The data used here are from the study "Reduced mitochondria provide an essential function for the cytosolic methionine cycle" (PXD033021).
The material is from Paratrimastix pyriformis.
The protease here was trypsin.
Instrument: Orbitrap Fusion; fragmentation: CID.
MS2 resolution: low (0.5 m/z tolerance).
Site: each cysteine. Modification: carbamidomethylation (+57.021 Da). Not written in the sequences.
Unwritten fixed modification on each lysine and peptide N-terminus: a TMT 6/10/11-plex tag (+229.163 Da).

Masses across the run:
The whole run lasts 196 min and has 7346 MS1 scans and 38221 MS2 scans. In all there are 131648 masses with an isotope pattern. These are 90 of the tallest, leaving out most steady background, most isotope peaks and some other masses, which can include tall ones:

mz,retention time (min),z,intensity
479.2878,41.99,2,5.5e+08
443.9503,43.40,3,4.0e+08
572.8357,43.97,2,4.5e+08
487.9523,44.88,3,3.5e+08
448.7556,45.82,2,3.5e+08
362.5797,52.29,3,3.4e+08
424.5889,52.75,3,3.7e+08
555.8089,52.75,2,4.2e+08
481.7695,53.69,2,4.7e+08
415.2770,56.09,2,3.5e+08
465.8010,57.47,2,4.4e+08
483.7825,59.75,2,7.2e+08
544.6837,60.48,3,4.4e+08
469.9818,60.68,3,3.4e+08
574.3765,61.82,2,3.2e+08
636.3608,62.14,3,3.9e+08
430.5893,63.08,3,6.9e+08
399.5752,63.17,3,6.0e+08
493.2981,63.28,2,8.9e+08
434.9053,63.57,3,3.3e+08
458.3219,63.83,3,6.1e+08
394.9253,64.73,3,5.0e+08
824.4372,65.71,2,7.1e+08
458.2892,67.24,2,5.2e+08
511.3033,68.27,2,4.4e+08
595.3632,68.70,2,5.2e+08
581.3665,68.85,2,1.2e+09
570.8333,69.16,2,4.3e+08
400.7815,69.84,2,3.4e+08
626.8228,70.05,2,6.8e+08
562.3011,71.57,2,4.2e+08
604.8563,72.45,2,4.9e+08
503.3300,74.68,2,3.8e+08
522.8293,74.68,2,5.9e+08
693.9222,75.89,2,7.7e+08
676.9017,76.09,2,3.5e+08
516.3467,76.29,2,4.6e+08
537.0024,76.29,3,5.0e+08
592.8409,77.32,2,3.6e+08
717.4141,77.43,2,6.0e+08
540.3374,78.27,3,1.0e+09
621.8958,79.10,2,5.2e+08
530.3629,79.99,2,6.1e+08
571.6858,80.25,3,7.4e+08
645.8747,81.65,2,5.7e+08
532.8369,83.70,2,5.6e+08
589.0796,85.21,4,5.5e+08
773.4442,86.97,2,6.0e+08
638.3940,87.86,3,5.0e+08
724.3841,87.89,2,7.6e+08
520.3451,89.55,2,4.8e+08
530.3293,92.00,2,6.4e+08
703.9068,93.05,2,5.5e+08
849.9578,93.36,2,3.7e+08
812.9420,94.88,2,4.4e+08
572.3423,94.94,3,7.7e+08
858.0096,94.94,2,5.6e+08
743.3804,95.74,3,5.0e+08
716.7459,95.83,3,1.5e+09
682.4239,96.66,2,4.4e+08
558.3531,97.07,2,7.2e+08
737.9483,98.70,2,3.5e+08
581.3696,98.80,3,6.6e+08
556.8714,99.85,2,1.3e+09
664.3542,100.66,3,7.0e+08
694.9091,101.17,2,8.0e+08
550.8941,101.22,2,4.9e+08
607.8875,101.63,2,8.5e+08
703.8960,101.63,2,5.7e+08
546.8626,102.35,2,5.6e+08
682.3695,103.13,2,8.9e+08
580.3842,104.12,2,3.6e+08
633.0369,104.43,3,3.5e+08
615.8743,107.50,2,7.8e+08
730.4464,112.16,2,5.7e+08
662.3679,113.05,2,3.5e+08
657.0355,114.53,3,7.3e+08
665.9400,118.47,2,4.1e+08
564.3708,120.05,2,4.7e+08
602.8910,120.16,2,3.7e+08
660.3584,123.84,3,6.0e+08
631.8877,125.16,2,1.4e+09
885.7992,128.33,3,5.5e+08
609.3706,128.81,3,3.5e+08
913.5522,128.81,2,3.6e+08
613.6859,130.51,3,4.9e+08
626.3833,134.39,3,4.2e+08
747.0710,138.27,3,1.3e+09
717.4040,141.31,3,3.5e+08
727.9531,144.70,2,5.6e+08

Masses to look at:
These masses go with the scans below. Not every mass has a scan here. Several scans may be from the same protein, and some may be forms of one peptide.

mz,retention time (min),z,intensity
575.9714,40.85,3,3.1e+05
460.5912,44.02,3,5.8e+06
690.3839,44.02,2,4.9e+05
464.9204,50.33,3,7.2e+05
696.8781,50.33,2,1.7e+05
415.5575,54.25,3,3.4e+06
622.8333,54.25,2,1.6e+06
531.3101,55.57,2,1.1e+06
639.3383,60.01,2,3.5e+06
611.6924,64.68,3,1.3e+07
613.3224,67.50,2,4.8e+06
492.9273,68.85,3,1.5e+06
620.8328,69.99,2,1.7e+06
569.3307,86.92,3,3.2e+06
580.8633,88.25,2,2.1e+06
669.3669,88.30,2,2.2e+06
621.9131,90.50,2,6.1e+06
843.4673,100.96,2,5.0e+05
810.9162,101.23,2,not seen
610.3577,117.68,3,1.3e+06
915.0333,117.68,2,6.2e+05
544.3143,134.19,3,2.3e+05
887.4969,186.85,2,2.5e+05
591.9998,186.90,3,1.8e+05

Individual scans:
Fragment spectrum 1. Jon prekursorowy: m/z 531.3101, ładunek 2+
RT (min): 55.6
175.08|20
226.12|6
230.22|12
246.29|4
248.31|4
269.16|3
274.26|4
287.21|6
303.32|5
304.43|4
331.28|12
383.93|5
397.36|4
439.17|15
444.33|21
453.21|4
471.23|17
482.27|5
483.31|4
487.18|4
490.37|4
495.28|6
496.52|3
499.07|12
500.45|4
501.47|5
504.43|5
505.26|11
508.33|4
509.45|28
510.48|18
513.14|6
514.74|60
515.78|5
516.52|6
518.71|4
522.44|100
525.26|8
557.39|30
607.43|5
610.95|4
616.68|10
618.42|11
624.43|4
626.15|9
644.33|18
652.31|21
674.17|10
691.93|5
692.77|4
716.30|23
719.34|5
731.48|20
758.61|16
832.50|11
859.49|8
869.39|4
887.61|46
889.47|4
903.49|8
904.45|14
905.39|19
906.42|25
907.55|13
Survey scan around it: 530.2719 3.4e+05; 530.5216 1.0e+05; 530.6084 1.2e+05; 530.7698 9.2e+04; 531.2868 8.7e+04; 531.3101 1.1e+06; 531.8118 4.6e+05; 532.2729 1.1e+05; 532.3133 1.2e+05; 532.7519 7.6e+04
Identified fragments: 175.08 (y1 +R), 505.26 (y4 +SNE), 618.42 (y5 +L), 731.48 (y6 +L), 331.28 (b1 +T), 444.33 (b2 +L), 557.39 (b3 +L), 644.33 (b4 +S), 758.61 (b5 +N), 887.61 (b6 +E), 287.21 (y2-NH3), 487.18 (y4-H2O), 303.32 (a1), 522.44 (p-H2O^2)
Likeliest peptide: TLLSNER
Estimated confidence: confident, 98%
Protein: Uncharacterized protein (PAPYR_9780, A0ABQ8UCD9)

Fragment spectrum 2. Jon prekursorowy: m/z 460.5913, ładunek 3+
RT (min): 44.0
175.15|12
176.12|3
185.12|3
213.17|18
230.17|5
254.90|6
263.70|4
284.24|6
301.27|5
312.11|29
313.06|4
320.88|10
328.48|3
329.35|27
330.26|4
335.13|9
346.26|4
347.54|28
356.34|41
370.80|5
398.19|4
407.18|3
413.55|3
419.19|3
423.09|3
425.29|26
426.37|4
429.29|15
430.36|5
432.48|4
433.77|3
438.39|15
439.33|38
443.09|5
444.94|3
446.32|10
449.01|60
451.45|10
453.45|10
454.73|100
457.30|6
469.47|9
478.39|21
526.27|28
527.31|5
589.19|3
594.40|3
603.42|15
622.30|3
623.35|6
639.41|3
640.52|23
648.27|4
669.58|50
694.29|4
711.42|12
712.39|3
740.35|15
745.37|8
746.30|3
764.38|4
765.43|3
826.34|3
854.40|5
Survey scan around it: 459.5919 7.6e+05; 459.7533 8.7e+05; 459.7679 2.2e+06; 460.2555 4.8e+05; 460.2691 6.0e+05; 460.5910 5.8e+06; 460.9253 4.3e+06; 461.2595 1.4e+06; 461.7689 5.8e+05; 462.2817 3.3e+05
Identified fragments: 175.15 (y1 +R), 312.11 (y2 +H), 425.29 (y3 +I), 213.17 (y3^2), 640.52 (y5 +NT), 320.88 (y5^2), 711.42 (y6 +A), 356.34 (y6^2), 826.34 (y7 +D), 329.35 (b1 +V), 457.30 (b2 +Q), 669.58 (b4 +PD), 740.35 (b5 +A), 854.40 (b6 +N), 478.39 (b7^2 +T), 603.42 (b9^2 +IH), 453.45 (y8-H2O^2), 439.33 (b2-H2O), 469.47 (b7-H2O^2), 301.27 (a1), 429.29 (a2), 526.27 (y4 or y9^2), 454.73 (p-H2O^3), 426.37 (y3 13C), 712.39 (y6 13C)
Likeliest peptide: VQPDANTIHR
Estimated confidence: confident, 99%
Protein: DDB1- and CUL4-associated factor 13 (PAPYR_241, A0ABQ8V1Q6)

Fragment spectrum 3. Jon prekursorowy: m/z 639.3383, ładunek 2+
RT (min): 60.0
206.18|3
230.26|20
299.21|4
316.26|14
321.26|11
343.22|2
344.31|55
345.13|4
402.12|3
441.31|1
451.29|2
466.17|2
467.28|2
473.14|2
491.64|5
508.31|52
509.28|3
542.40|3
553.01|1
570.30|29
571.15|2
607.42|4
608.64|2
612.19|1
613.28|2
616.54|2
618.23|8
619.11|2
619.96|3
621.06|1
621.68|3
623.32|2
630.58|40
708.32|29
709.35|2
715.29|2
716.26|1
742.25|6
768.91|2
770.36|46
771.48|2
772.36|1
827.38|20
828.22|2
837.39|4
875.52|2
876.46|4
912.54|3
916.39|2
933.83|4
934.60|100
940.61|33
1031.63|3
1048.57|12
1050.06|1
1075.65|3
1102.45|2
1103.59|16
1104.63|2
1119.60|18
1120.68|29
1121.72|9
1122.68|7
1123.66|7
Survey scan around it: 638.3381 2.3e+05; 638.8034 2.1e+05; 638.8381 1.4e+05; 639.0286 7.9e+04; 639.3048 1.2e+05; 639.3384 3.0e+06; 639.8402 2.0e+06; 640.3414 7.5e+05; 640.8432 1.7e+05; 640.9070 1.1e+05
Identified fragments: 451.29 (y3 +LYR), 508.31 (y4 +G), 708.32 (y6 +AE), 837.39 (y7 +E), 934.60 (y8 +P), 344.31 (b1 +N), 570.30 (b3 +PE), 770.36 (b5 +AE), 827.38 (b6 +G), 940.61 (b7 +L), 1103.59 (b8 +Y), 321.26 (y2-NH3), 623.32 (b4-H2O), 316.26 (a1), 542.40 (a3), 912.54 (a7), 1075.65 (a8), 630.58 (p-H2O^2), 509.28 (y4 13C), 571.15 (b3 13C), 709.35 (y6 13C), 771.48 (b5 13C), 828.22 (b6 13C), 1104.63 (b8 13C)
Likeliest peptide: NPEAEGLYR
Estimated confidence: confident, 99%
Protein: Protein-serine/threonine phosphatase (PAPYR_11856, A0ABQ8U5L6)

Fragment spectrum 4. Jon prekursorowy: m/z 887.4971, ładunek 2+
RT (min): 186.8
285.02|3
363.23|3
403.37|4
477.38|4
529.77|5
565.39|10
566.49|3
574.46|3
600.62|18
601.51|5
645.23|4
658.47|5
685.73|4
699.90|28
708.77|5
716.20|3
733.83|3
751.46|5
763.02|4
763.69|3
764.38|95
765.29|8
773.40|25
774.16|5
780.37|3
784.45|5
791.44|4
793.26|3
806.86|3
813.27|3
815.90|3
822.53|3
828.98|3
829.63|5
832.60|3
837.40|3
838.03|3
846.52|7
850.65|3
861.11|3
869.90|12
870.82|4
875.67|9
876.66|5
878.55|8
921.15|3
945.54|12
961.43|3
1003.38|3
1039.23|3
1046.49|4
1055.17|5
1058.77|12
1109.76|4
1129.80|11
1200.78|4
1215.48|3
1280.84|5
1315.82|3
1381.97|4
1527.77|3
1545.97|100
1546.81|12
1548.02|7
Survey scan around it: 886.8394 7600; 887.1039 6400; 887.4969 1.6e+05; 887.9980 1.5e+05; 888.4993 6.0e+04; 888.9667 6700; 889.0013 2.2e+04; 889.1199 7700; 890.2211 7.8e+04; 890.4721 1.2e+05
Identified fragments: 574.46 (y5), 645.23 (y6 +A), 829.63 (y8 +LA), 600.62 (b4), 846.52 (b6 +FV), 945.54 (b7 +V), 1058.77 (b8 +L), 1129.80 (b9 +A), 1200.78 (b10 +A), 1315.82 (b11 +D), 1545.97 (b13 +TE), 601.51 (b4 13C), 1546.81 (b13 13C)
Likeliest peptide: GIAEFVVLAADTEPL
Estimated confidence: confident, 99%
Protein: 13 kDa ribonucleoprotein-associated protein (PAPYR_1840, A0ABQ8USA7)

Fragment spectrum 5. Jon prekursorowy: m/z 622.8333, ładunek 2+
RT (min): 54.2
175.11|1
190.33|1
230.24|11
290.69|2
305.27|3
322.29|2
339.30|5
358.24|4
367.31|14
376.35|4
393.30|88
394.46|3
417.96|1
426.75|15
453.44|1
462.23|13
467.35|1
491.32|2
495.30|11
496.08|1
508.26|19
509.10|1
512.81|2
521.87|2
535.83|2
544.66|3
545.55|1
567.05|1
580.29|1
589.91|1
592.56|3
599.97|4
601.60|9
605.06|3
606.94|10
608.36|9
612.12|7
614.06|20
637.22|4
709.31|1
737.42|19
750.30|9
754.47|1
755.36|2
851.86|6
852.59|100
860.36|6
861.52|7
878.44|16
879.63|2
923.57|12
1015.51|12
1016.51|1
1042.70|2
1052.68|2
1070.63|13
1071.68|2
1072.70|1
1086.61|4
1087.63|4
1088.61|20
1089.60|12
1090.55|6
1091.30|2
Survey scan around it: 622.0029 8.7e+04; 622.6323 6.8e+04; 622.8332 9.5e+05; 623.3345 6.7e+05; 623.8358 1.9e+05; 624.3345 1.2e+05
Identified fragments: 322.29 (y2 +FR), 393.30 (y3 +A), 508.26 (y4 +D), 637.22 (y5 +E), 750.30 (y6 +I), 878.44 (y7 +Q), 367.31 (b1 +H), 495.30 (b2 +Q), 608.36 (b3 +I), 737.42 (b4 +E), 852.59 (b5 +D), 426.75 (b5^2), 923.57 (b6 +A), 462.23 (b6^2), 1070.63 (b7 +F), 305.27 (y2-NH3), 491.32 (y4-NH3), 860.36 (y7-H2O), 861.52 (y7-NH3), 339.30 (a1), 1042.70 (a7), 614.06 (p-H2O^2), 394.46 (y3 13C), 509.10 (y4 13C), 879.63 (y7 13C), 1071.68 (b7 13C)
Likeliest peptide: HQIEDAFR
Estimated confidence: confident, 99%
Protein: Serine/arginine-rich splicing factor RS2Z32 (PAPYR_9212, A0ABQ8U912)

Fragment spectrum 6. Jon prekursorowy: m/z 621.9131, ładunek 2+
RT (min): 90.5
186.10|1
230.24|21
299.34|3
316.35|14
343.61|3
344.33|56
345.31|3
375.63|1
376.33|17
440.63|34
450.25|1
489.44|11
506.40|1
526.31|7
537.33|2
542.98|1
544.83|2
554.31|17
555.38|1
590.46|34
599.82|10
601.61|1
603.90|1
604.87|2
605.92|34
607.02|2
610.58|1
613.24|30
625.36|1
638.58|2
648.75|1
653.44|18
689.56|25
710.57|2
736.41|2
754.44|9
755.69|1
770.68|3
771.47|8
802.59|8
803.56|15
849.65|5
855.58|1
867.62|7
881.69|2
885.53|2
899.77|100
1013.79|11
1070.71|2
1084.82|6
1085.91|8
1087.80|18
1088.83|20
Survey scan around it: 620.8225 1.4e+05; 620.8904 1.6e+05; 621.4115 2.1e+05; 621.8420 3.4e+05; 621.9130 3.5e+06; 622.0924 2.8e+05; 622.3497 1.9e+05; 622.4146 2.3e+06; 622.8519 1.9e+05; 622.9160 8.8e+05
Identified fragments: 376.33 (y1 +K), 489.44 (y2 +L), 590.46 (y3 +T), 689.56 (y4 +V), 802.59 (y5 +I), 899.77 (y6 +P), 344.33 (b1 +N), 554.31 (b3 +PI), 653.44 (b4 +V), 754.44 (b5 +T), 867.62 (b6 +L), 736.41 (b5-H2O), 849.65 (b6-H2O), 316.35 (a1), 526.31 (a3), 613.24 (p-H2O^2), 555.38 (b3 13C)
Likeliest peptide: NPIVTLK
Estimated confidence: confident, 99%
Protein: DDB1- and CUL4-associated factor 13 (PAPYR_241, A0ABQ8V1Q6)

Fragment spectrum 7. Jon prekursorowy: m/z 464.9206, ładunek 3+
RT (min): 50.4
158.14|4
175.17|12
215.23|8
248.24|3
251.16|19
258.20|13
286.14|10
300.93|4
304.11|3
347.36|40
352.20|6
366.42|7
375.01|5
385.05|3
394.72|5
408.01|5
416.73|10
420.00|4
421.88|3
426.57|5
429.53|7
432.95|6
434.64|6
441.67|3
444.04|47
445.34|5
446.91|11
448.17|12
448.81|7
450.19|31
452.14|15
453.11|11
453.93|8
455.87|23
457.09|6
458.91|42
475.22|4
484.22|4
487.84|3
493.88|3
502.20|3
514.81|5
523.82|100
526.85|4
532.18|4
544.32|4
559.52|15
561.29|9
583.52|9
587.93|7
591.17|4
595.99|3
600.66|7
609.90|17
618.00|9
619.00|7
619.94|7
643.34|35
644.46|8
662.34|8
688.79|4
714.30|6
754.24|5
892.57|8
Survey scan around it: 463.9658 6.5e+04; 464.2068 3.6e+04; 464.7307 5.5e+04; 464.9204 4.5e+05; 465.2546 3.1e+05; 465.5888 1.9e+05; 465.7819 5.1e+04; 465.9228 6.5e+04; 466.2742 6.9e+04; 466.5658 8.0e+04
Identified fragments: 175.17 (y1 +R), 347.36 (y3 +AT), 561.29 (y5 +VD), 662.34 (y6 +T), 892.57 (y8 +VM), 446.91 (y8^2), 251.16 (b2^2 +RD), 416.73 (b5^2 +VMT), 523.82 (b7^2 +VD), 559.52 (b8^2 +A), 609.90 (b9^2 +T), 158.14 (y1-NH3), 258.20 (y2-H2O), 583.52 (b3-NH3), 458.91 (p-H2O^3)
Likeliest peptide: RDVMTVDATR
Estimated confidence: confident, 99%
Protein: Uncharacterized protein (PAPYR_10404, A0ABQ8U614)

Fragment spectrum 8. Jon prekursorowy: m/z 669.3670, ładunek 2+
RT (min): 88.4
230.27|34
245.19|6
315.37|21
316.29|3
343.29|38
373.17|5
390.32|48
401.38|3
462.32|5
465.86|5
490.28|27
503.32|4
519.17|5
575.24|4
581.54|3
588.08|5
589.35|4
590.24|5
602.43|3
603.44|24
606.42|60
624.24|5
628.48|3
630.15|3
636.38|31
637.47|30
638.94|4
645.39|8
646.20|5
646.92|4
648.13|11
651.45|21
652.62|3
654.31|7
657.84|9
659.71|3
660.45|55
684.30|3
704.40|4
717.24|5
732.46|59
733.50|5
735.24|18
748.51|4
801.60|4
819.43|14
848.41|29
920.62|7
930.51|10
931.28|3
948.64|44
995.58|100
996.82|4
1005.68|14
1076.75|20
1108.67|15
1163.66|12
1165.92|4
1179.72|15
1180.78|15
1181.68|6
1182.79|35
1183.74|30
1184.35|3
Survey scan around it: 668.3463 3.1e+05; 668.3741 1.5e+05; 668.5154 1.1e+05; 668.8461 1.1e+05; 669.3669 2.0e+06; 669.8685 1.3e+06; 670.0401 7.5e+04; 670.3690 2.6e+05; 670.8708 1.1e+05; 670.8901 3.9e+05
Identified fragments: 390.32 (y4), 519.17 (y5 +E), 606.42 (y6 +S), 735.24 (y7 +E), 848.41 (y8 +L), 995.58 (y9 +F), 343.29 (b1 +I), 490.28 (b2 +F), 603.44 (b3 +L), 732.46 (b4 +E), 819.43 (b5 +S), 948.64 (b6 +E), 1005.68 (b7 +G), 1076.75 (b8 +A), 1163.66 (b9 +S), 245.19 (y2-NH3), 373.17 (y4-NH3), 589.35 (y6-NH3), 717.24 (y7-H2O), 801.60 (b5-H2O), 930.51 (b6-H2O), 315.37 (a1), 462.32 (a2), 704.40 (a4), 920.62 (a6), 660.45 (p-H2O^2), 733.50 (b4 13C)
Likeliest peptide: IFLESEGASR
Estimated confidence: confident, 99%
Protein: DDB1- and CUL4-associated factor 13 (PAPYR_241, A0ABQ8V1Q6)

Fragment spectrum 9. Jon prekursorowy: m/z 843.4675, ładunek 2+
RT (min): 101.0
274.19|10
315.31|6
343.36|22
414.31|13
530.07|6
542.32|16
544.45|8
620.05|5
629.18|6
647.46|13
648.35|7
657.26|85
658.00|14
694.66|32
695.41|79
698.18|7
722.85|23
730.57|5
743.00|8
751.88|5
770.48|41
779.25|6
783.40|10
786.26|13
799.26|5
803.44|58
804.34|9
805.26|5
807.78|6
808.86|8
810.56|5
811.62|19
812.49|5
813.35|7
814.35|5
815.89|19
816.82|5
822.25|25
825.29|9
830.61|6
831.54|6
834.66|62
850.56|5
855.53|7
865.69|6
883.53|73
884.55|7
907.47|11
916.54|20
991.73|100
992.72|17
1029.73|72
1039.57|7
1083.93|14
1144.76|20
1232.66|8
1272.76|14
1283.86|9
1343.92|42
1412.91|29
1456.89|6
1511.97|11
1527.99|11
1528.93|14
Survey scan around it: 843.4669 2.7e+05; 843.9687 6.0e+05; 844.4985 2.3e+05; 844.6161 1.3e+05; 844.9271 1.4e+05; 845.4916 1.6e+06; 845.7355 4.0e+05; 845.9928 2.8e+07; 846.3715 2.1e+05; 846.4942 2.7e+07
Identified fragments: 274.19 (y2 +VR), 803.44 (y7), 916.54 (y8 +I), 1029.73 (y9 +I), 1144.76 (y10 +D), 1272.76 (y11 +Q), 1343.92 (y12 +A), 343.36 (b1 +L), 414.31 (b2 +A), 542.32 (b3 +Q), 657.26 (b4 +D), 770.48 (b5 +I), 883.53 (b6 +I), 1283.86 (b10), 1412.91 (b11 +E), 1511.97 (b12 +V), 865.69 (b6-H2O), 315.31 (a1), 855.53 (a6), 834.66 (p-H2O^2), 804.34 (y7 13C), 884.55 (b6 13C)
Likeliest peptide: LAQDIIPSSEEVR
Estimated confidence: confident, 99%
Protein: EF-hand domain-containing protein (PAPYR_7231, A0ABQ8UEY1)

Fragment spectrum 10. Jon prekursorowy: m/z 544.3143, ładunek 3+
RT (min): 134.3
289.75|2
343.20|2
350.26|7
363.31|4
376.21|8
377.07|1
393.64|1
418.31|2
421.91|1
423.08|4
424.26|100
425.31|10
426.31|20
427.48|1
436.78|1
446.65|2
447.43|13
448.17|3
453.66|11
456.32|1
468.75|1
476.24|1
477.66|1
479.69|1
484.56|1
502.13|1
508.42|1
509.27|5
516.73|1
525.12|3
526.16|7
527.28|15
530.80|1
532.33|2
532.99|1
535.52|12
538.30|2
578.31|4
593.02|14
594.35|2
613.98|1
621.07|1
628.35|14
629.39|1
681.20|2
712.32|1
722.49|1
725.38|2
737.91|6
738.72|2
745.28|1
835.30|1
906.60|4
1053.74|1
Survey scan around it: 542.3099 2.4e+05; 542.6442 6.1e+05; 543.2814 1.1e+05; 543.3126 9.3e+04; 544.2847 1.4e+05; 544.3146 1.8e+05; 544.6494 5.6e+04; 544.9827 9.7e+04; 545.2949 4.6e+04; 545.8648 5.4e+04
Identified fragments: 376.21 (y1 +K), 447.43 (y2 +A), 578.31 (y3 +M), 363.31 (y4^2 +F), 906.60 (b6), 453.66 (b6^2), 527.28 (b7^2 +F), 628.35 (b9^2 +MA), 377.07 (y1 13C)
Likeliest peptide: SLYEIAFMAK
Estimated confidence: probable, 90%
Protein: Uncharacterized protein (PAPYR_9780, A0ABQ8UCD9)

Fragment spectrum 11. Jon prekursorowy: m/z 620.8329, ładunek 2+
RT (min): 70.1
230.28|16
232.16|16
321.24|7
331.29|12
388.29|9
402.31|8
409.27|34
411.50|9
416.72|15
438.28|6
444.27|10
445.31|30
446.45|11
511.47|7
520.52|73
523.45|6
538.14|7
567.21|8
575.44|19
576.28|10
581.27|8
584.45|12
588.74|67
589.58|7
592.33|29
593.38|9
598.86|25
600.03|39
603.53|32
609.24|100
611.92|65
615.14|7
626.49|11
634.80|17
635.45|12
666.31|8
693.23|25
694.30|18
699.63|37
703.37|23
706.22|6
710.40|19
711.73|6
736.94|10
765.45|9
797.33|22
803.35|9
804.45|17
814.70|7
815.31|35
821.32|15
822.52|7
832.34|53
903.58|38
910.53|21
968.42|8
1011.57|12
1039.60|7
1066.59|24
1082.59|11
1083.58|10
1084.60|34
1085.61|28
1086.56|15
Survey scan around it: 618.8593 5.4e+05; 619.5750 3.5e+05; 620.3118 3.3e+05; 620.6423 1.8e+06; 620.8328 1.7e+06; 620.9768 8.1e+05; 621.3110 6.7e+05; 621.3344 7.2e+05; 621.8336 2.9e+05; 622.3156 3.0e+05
Identified fragments: 409.27 (y3 +AYR), 538.14 (y4 +E), 666.31 (y5 +Q), 797.33 (y6 +M), 910.53 (y7 +L), 331.29 (b1 +T), 444.27 (b2 +L), 575.44 (b3 +M), 703.37 (b4 +Q), 832.34 (b5 +E), 903.58 (b6 +A), 1066.59 (b7 +Y), 321.24 (y2-NH3), 611.92 (p-H2O^2)
Likeliest peptide: TLMQEAYR
Estimated confidence: confident, 99%
Protein: Uncharacterized protein (PAPYR_6615, A0ABQ8UM04)

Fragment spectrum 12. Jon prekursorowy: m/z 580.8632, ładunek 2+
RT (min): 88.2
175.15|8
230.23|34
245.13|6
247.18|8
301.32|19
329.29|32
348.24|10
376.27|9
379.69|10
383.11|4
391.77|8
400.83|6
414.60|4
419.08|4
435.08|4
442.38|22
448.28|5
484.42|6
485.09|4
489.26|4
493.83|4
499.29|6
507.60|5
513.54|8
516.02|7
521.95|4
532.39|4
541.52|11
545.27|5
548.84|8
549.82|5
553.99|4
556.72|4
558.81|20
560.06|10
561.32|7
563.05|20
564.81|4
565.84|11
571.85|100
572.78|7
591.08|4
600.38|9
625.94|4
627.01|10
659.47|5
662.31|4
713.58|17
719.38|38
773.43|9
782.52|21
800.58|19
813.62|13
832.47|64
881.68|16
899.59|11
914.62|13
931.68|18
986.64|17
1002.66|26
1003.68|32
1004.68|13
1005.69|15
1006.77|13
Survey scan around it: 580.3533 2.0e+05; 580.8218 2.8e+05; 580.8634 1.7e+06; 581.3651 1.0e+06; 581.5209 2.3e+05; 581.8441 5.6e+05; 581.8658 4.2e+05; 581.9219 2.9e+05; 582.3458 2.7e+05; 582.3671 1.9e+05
Identified fragments: 175.15 (y1 +R), 448.28 (y4 +SVS), 561.32 (y5 +L), 719.38 (y7 +GT), 832.47 (y8 +L), 329.29 (b1 +V), 442.38 (b2 +L), 499.29 (b3 +G), 600.38 (b4 +T), 713.58 (b5 +L), 800.58 (b6 +S), 899.59 (b7 +V), 986.64 (b8 +S), 245.13 (y2-NH3), 782.52 (b6-H2O), 881.68 (b7-H2O), 301.32 (a1), 571.85 (p-H2O^2)
Likeliest peptide: VLGTLSVSR
Estimated confidence: confident, 99%
Protein: Protein-serine/threonine phosphatase (PAPYR_11856, A0ABQ8U5L6)

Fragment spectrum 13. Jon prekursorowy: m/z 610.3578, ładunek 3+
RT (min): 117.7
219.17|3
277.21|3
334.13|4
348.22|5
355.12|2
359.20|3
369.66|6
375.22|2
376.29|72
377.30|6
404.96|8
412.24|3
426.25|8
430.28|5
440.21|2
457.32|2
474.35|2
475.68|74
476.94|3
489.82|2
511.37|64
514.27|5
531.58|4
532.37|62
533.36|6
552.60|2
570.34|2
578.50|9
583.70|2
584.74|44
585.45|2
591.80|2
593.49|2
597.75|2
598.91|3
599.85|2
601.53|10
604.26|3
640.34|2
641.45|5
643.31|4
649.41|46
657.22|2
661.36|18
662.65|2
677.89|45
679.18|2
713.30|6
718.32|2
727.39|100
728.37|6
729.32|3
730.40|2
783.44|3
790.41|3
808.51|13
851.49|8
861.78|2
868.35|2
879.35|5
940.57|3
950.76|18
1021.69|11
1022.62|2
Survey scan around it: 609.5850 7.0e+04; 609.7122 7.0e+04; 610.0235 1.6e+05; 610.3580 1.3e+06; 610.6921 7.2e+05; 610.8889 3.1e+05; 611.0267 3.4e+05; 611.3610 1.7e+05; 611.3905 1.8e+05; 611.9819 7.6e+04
Identified fragments: 376.29 (y1 +K), 532.37 (y3 +GV), 661.36 (y4 +E), 808.51 (y5 +F), 489.82 (y7^2 +VA), 359.20 (b1 +E), 430.28 (b2 +A), 641.45 (b5 +PGG), 851.49 (b7 +PL), 426.25 (b7^2), 950.76 (b8 +V), 475.68 (b8^2), 1021.69 (b9 +A), 511.37 (b9^2), 584.74 (b10^2 +F), 649.41 (b11^2 +E), 677.89 (b12^2 +G), 727.39 (b13^2 +V), 457.32 (y2-H2O), 790.41 (y5-H2O), 412.24 (b2-H2O), 377.30 (y1 13C), 533.36 (y3 13C), 1022.62 (b9 13C)
Likeliest peptide: EAPGGPLVAFEGVK
Estimated confidence: confident, 99%
Protein: Uncharacterized protein (PAPYR_6615, A0ABQ8UM04)

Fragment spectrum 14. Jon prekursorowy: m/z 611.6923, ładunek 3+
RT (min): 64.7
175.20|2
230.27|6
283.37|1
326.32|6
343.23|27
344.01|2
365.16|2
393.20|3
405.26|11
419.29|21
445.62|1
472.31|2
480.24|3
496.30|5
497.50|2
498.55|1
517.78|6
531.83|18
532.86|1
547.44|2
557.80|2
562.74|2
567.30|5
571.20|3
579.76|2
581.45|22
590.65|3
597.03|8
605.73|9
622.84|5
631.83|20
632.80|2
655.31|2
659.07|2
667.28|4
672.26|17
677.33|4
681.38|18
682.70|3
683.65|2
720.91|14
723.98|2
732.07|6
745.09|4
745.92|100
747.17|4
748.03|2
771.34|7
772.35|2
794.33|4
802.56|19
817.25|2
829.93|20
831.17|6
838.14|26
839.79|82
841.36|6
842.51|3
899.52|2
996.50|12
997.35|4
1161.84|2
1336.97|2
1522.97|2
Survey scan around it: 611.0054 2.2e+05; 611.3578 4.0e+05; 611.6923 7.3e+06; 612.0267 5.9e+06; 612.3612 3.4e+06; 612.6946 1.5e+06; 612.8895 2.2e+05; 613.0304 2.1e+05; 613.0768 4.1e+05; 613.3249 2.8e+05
Identified fragments: 175.20 (y1 +R), 343.23 (y3 +PA), 571.20 (y5 +VE), 672.26 (y6 +T), 771.34 (y7 +V), 899.52 (y9 +GA), 996.50 (y10 +P), 677.33 (y11^2 +K), 720.91 (y12^2 +S), 393.20 (b1 +Y), 480.24 (b2 +S), 419.29 (b3^2 +K), 496.30 (b5^2 +PG), 531.83 (b6^2 +A), 581.45 (b7^2 +V), 631.83 (b8^2 +T), 681.38 (b9^2 +V), 745.92 (b10^2 +E), 794.33 (b11^2 +P), 829.93 (b12^2 +A), 622.84 (b8-H2O^2), 605.73 (p-H2O^3), 772.35 (y7 13C), 997.35 (y10 13C)
Likeliest peptide: YSKPGAVTVEPAR
Estimated confidence: confident, 99%
Protein: DDB1- and CUL4-associated factor 13 (PAPYR_241, A0ABQ8V1Q6)

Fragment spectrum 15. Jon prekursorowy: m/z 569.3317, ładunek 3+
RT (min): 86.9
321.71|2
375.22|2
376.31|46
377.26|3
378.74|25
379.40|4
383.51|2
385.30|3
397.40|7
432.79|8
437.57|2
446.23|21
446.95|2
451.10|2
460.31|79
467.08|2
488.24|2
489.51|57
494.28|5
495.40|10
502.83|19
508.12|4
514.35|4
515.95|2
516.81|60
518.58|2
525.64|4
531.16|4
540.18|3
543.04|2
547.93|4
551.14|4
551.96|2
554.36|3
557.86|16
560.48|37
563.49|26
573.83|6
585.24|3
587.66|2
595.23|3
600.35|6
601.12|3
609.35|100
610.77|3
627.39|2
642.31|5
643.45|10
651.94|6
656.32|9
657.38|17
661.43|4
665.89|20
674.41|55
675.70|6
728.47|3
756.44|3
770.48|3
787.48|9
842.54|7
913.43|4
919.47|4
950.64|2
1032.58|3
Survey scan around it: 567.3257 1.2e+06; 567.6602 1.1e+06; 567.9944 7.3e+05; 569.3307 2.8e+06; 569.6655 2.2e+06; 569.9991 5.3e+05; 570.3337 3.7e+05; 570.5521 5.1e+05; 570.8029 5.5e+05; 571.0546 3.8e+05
Identified fragments: 376.31 (y1 +K), 489.51 (y2 +L), 560.48 (y3 +A), 674.41 (y4 +N), 787.48 (y5 +L), 950.64 (y6 +Y), 495.40 (b2 +QH), 642.31 (b3 +F), 756.44 (b4 +N), 378.74 (b4^2), 919.47 (b5 +Y), 460.31 (b5^2), 1032.58 (b6 +L), 516.81 (b6^2), 573.83 (b7^2 +N), 609.35 (b8^2 +A), 665.89 (b9^2 +L), 563.49 (p-H2O^3), 377.26 (y1 13C)
Likeliest peptide: QHFNYLNALK
Estimated confidence: confident, 99%
Protein: DDB1- and CUL4-associated factor 13 (PAPYR_241, A0ABQ8V1Q6)

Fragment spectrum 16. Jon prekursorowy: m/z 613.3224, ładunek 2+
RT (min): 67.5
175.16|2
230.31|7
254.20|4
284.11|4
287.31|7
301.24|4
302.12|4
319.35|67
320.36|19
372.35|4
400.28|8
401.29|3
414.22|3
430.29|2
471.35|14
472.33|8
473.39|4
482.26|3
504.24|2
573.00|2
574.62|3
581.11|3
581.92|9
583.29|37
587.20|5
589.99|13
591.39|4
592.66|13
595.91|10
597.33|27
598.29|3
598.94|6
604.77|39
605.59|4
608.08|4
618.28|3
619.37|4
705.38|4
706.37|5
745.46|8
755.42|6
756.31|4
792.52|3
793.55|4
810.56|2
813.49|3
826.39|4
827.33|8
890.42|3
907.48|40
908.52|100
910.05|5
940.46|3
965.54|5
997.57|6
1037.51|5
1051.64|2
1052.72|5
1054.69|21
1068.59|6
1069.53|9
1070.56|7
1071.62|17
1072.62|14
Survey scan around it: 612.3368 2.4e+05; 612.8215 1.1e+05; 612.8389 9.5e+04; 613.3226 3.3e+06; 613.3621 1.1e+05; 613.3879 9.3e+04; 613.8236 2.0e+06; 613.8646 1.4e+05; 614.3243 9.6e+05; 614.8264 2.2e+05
Identified fragments: 175.16 (y1 +R), 319.35 (y3 +GS), 755.42 (y7), 826.39 (y8 +A), 287.31 (b1 +G), 400.28 (b2 +L), 471.35 (b3 +A), 705.38 (b5 +FS), 792.52 (b6 +S), 907.48 (b7 +D), 1051.64 (b9 +GS), 301.24 (y3-H2O), 302.12 (y3-NH3), 504.24 (y5-NH3), 591.39 (y6-NH3), 372.35 (a2), 604.77 (p-H2O^2)
Likeliest peptide: GLAFSSDGSR
Estimated confidence: confident, 99%
Protein: DDB1- and CUL4-associated factor 13 (PAPYR_241, A0ABQ8V1Q6)

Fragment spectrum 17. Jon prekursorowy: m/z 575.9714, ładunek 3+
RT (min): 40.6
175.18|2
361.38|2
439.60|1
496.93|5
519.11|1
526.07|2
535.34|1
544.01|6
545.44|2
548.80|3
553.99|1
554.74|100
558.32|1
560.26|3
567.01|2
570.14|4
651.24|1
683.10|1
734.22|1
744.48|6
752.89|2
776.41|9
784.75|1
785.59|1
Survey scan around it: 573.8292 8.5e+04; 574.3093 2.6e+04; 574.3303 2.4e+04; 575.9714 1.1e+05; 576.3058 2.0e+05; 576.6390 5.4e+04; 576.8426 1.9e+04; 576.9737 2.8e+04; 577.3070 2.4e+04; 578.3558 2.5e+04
Identified fragments: 175.18 (y1 +R), 496.93 (b4^2), 545.44 (b5^2 +P), 776.41 (b9^2)
Likeliest peptide: KYQNPM[Oxidation]EADR
Estimated confidence: probable, 90%
Protein: Snare protein YKT6 (PAPYR_4661, A0ABQ8UMY1)

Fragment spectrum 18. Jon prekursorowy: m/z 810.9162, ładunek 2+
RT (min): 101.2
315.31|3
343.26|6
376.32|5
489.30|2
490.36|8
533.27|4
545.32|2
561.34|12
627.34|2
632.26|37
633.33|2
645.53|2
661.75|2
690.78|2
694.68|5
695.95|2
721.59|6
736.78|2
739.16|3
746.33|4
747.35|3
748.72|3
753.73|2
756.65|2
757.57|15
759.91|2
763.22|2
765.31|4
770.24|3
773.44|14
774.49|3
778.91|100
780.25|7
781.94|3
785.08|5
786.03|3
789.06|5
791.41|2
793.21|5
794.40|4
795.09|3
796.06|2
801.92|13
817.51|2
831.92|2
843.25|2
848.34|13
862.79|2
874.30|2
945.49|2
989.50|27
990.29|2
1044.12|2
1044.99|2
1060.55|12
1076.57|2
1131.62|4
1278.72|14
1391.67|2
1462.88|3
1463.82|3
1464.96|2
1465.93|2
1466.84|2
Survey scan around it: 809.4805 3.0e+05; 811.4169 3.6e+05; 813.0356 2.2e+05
Identified fragments: 545.32 (y4), 632.26 (y5 +S), 848.34 (y7 +TD), 1060.55 (y9 +PD), 1131.62 (y10 +A), 1278.72 (y11 +F), 343.26 (b1 +I), 490.36 (b2 +F), 561.34 (b3 +A), 773.44 (b5 +PD), 989.50 (b7 +TD), 1076.57 (b8 +S), 945.49 (y8-H2O), 315.31 (a1), 533.27 (a3), 801.92 (p-H2O^2), 633.33 (y5 13C), 774.49 (b5 13C)
Likeliest peptide: IFAPDTDSPCLR
Estimated confidence: confident, 99%
Protein: Protein-serine/threonine phosphatase (PAPYR_11856, A0ABQ8U5L6)

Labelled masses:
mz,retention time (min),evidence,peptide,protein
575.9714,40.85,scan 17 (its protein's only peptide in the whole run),KYQNPM[Oxidation]EADR,Snare protein YKT6 (A0ABQ8UMY1) (rests on one peptide)
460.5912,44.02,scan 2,VQPDANTIHR,DDB1- and CUL4-associated factor 13 (A0ABQ8V1Q6)
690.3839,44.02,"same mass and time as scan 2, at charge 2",VQPDANTIHR,DDB1- and CUL4-associated factor 13 (A0ABQ8V1Q6)
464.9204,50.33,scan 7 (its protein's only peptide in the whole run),RDVMTVDATR,Uncharacterized protein (A0ABQ8U614) (rests on one peptide)
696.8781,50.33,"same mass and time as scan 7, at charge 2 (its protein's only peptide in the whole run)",RDVMTVDATR,Uncharacterized protein (A0ABQ8U614) (rests on one peptide)
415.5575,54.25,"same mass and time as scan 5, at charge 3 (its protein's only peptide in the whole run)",HQIEDAFR,Serine/arginine-rich splicing factor RS2Z32 (A0ABQ8U912) (rests on one peptide)
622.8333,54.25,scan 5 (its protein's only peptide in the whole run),HQIEDAFR,Serine/arginine-rich splicing factor RS2Z32 (A0ABQ8U912) (rests on one peptide)
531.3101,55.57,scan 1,TLLSNER,Uncharacterized protein (A0ABQ8UCD9)
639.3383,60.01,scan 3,NPEAEGLYR,Protein-serine/threonine phosphatase (A0ABQ8U5L6)
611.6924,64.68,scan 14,YSKPGAVTVEPAR,DDB1- and CUL4-associated factor 13 (A0ABQ8V1Q6)
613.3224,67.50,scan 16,GLAFSSDGSR,DDB1- and CUL4-associated factor 13 (A0ABQ8V1Q6)
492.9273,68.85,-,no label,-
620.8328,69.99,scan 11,TLMQEAYR,Uncharacterized protein (A0ABQ8UM04)
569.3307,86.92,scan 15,QHFNYLNALK,DDB1- and CUL4-associated factor 13 (A0ABQ8V1Q6)
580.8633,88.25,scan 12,VLGTLSVSR,Protein-serine/threonine phosphatase (A0ABQ8U5L6)
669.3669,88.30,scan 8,IFLESEGASR,DDB1- and CUL4-associated factor 13 (A0ABQ8V1Q6)
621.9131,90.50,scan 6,NPIVTLK,DDB1- and CUL4-associated factor 13 (A0ABQ8V1Q6)
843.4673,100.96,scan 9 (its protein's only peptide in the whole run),LAQDIIPSSEEVR,EF-hand domain-containing protein (A0ABQ8UEY1) (rests on one peptide)
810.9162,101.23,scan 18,IFAPDTDSPCLR,Protein-serine/threonine phosphatase (A0ABQ8U5L6)
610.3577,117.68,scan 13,EAPGGPLVAFEGVK,Uncharacterized protein (A0ABQ8UM04)
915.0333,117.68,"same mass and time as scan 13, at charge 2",EAPGGPLVAFEGVK,Uncharacterized protein (A0ABQ8UM04)
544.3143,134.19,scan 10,SLYEIAFMAK,Uncharacterized protein (A0ABQ8UCD9)
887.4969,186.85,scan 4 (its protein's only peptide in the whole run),GIAEFVVLAADTEPL,13 kDa ribonucleoprotein-associated protein (A0ABQ8USA7) (rests on one peptide)
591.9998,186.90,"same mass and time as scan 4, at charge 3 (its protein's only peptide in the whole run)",GIAEFVVLAADTEPL,13 kDa ribonucleoprotein-associated protein (A0ABQ8USA7) (rests on one peptide)

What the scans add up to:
- Scans 1 and 10: 2 peptides of Uncharacterized protein (PAPYR_9780, A0ABQ8UCD9). These scans cover residues 166-172 and 179-188 of its 648 residues.
- Scans 2, 6, 8, 14, 15 and 16: 6 peptides of DDB1- and CUL4-associated factor 13 (PAPYR_241, A0ABQ8V1Q6). These scans cover residues 9-18, 92-98, 106-115, 458-467, 519-528 and 574-586 of its 595 residues.
- Scans 3, 12 and 18: 3 peptides of Protein-serine/threonine phosphatase (PAPYR_11856, A0ABQ8U5L6). These scans cover residues 12-20, 478-486 and 670-681 of its 1244 residues.
- Scans 11 and 13: 2 peptides of Uncharacterized protein (PAPYR_6615, A0ABQ8UM04). These scans cover residues 44-57 and 474-481 of its 567 residues.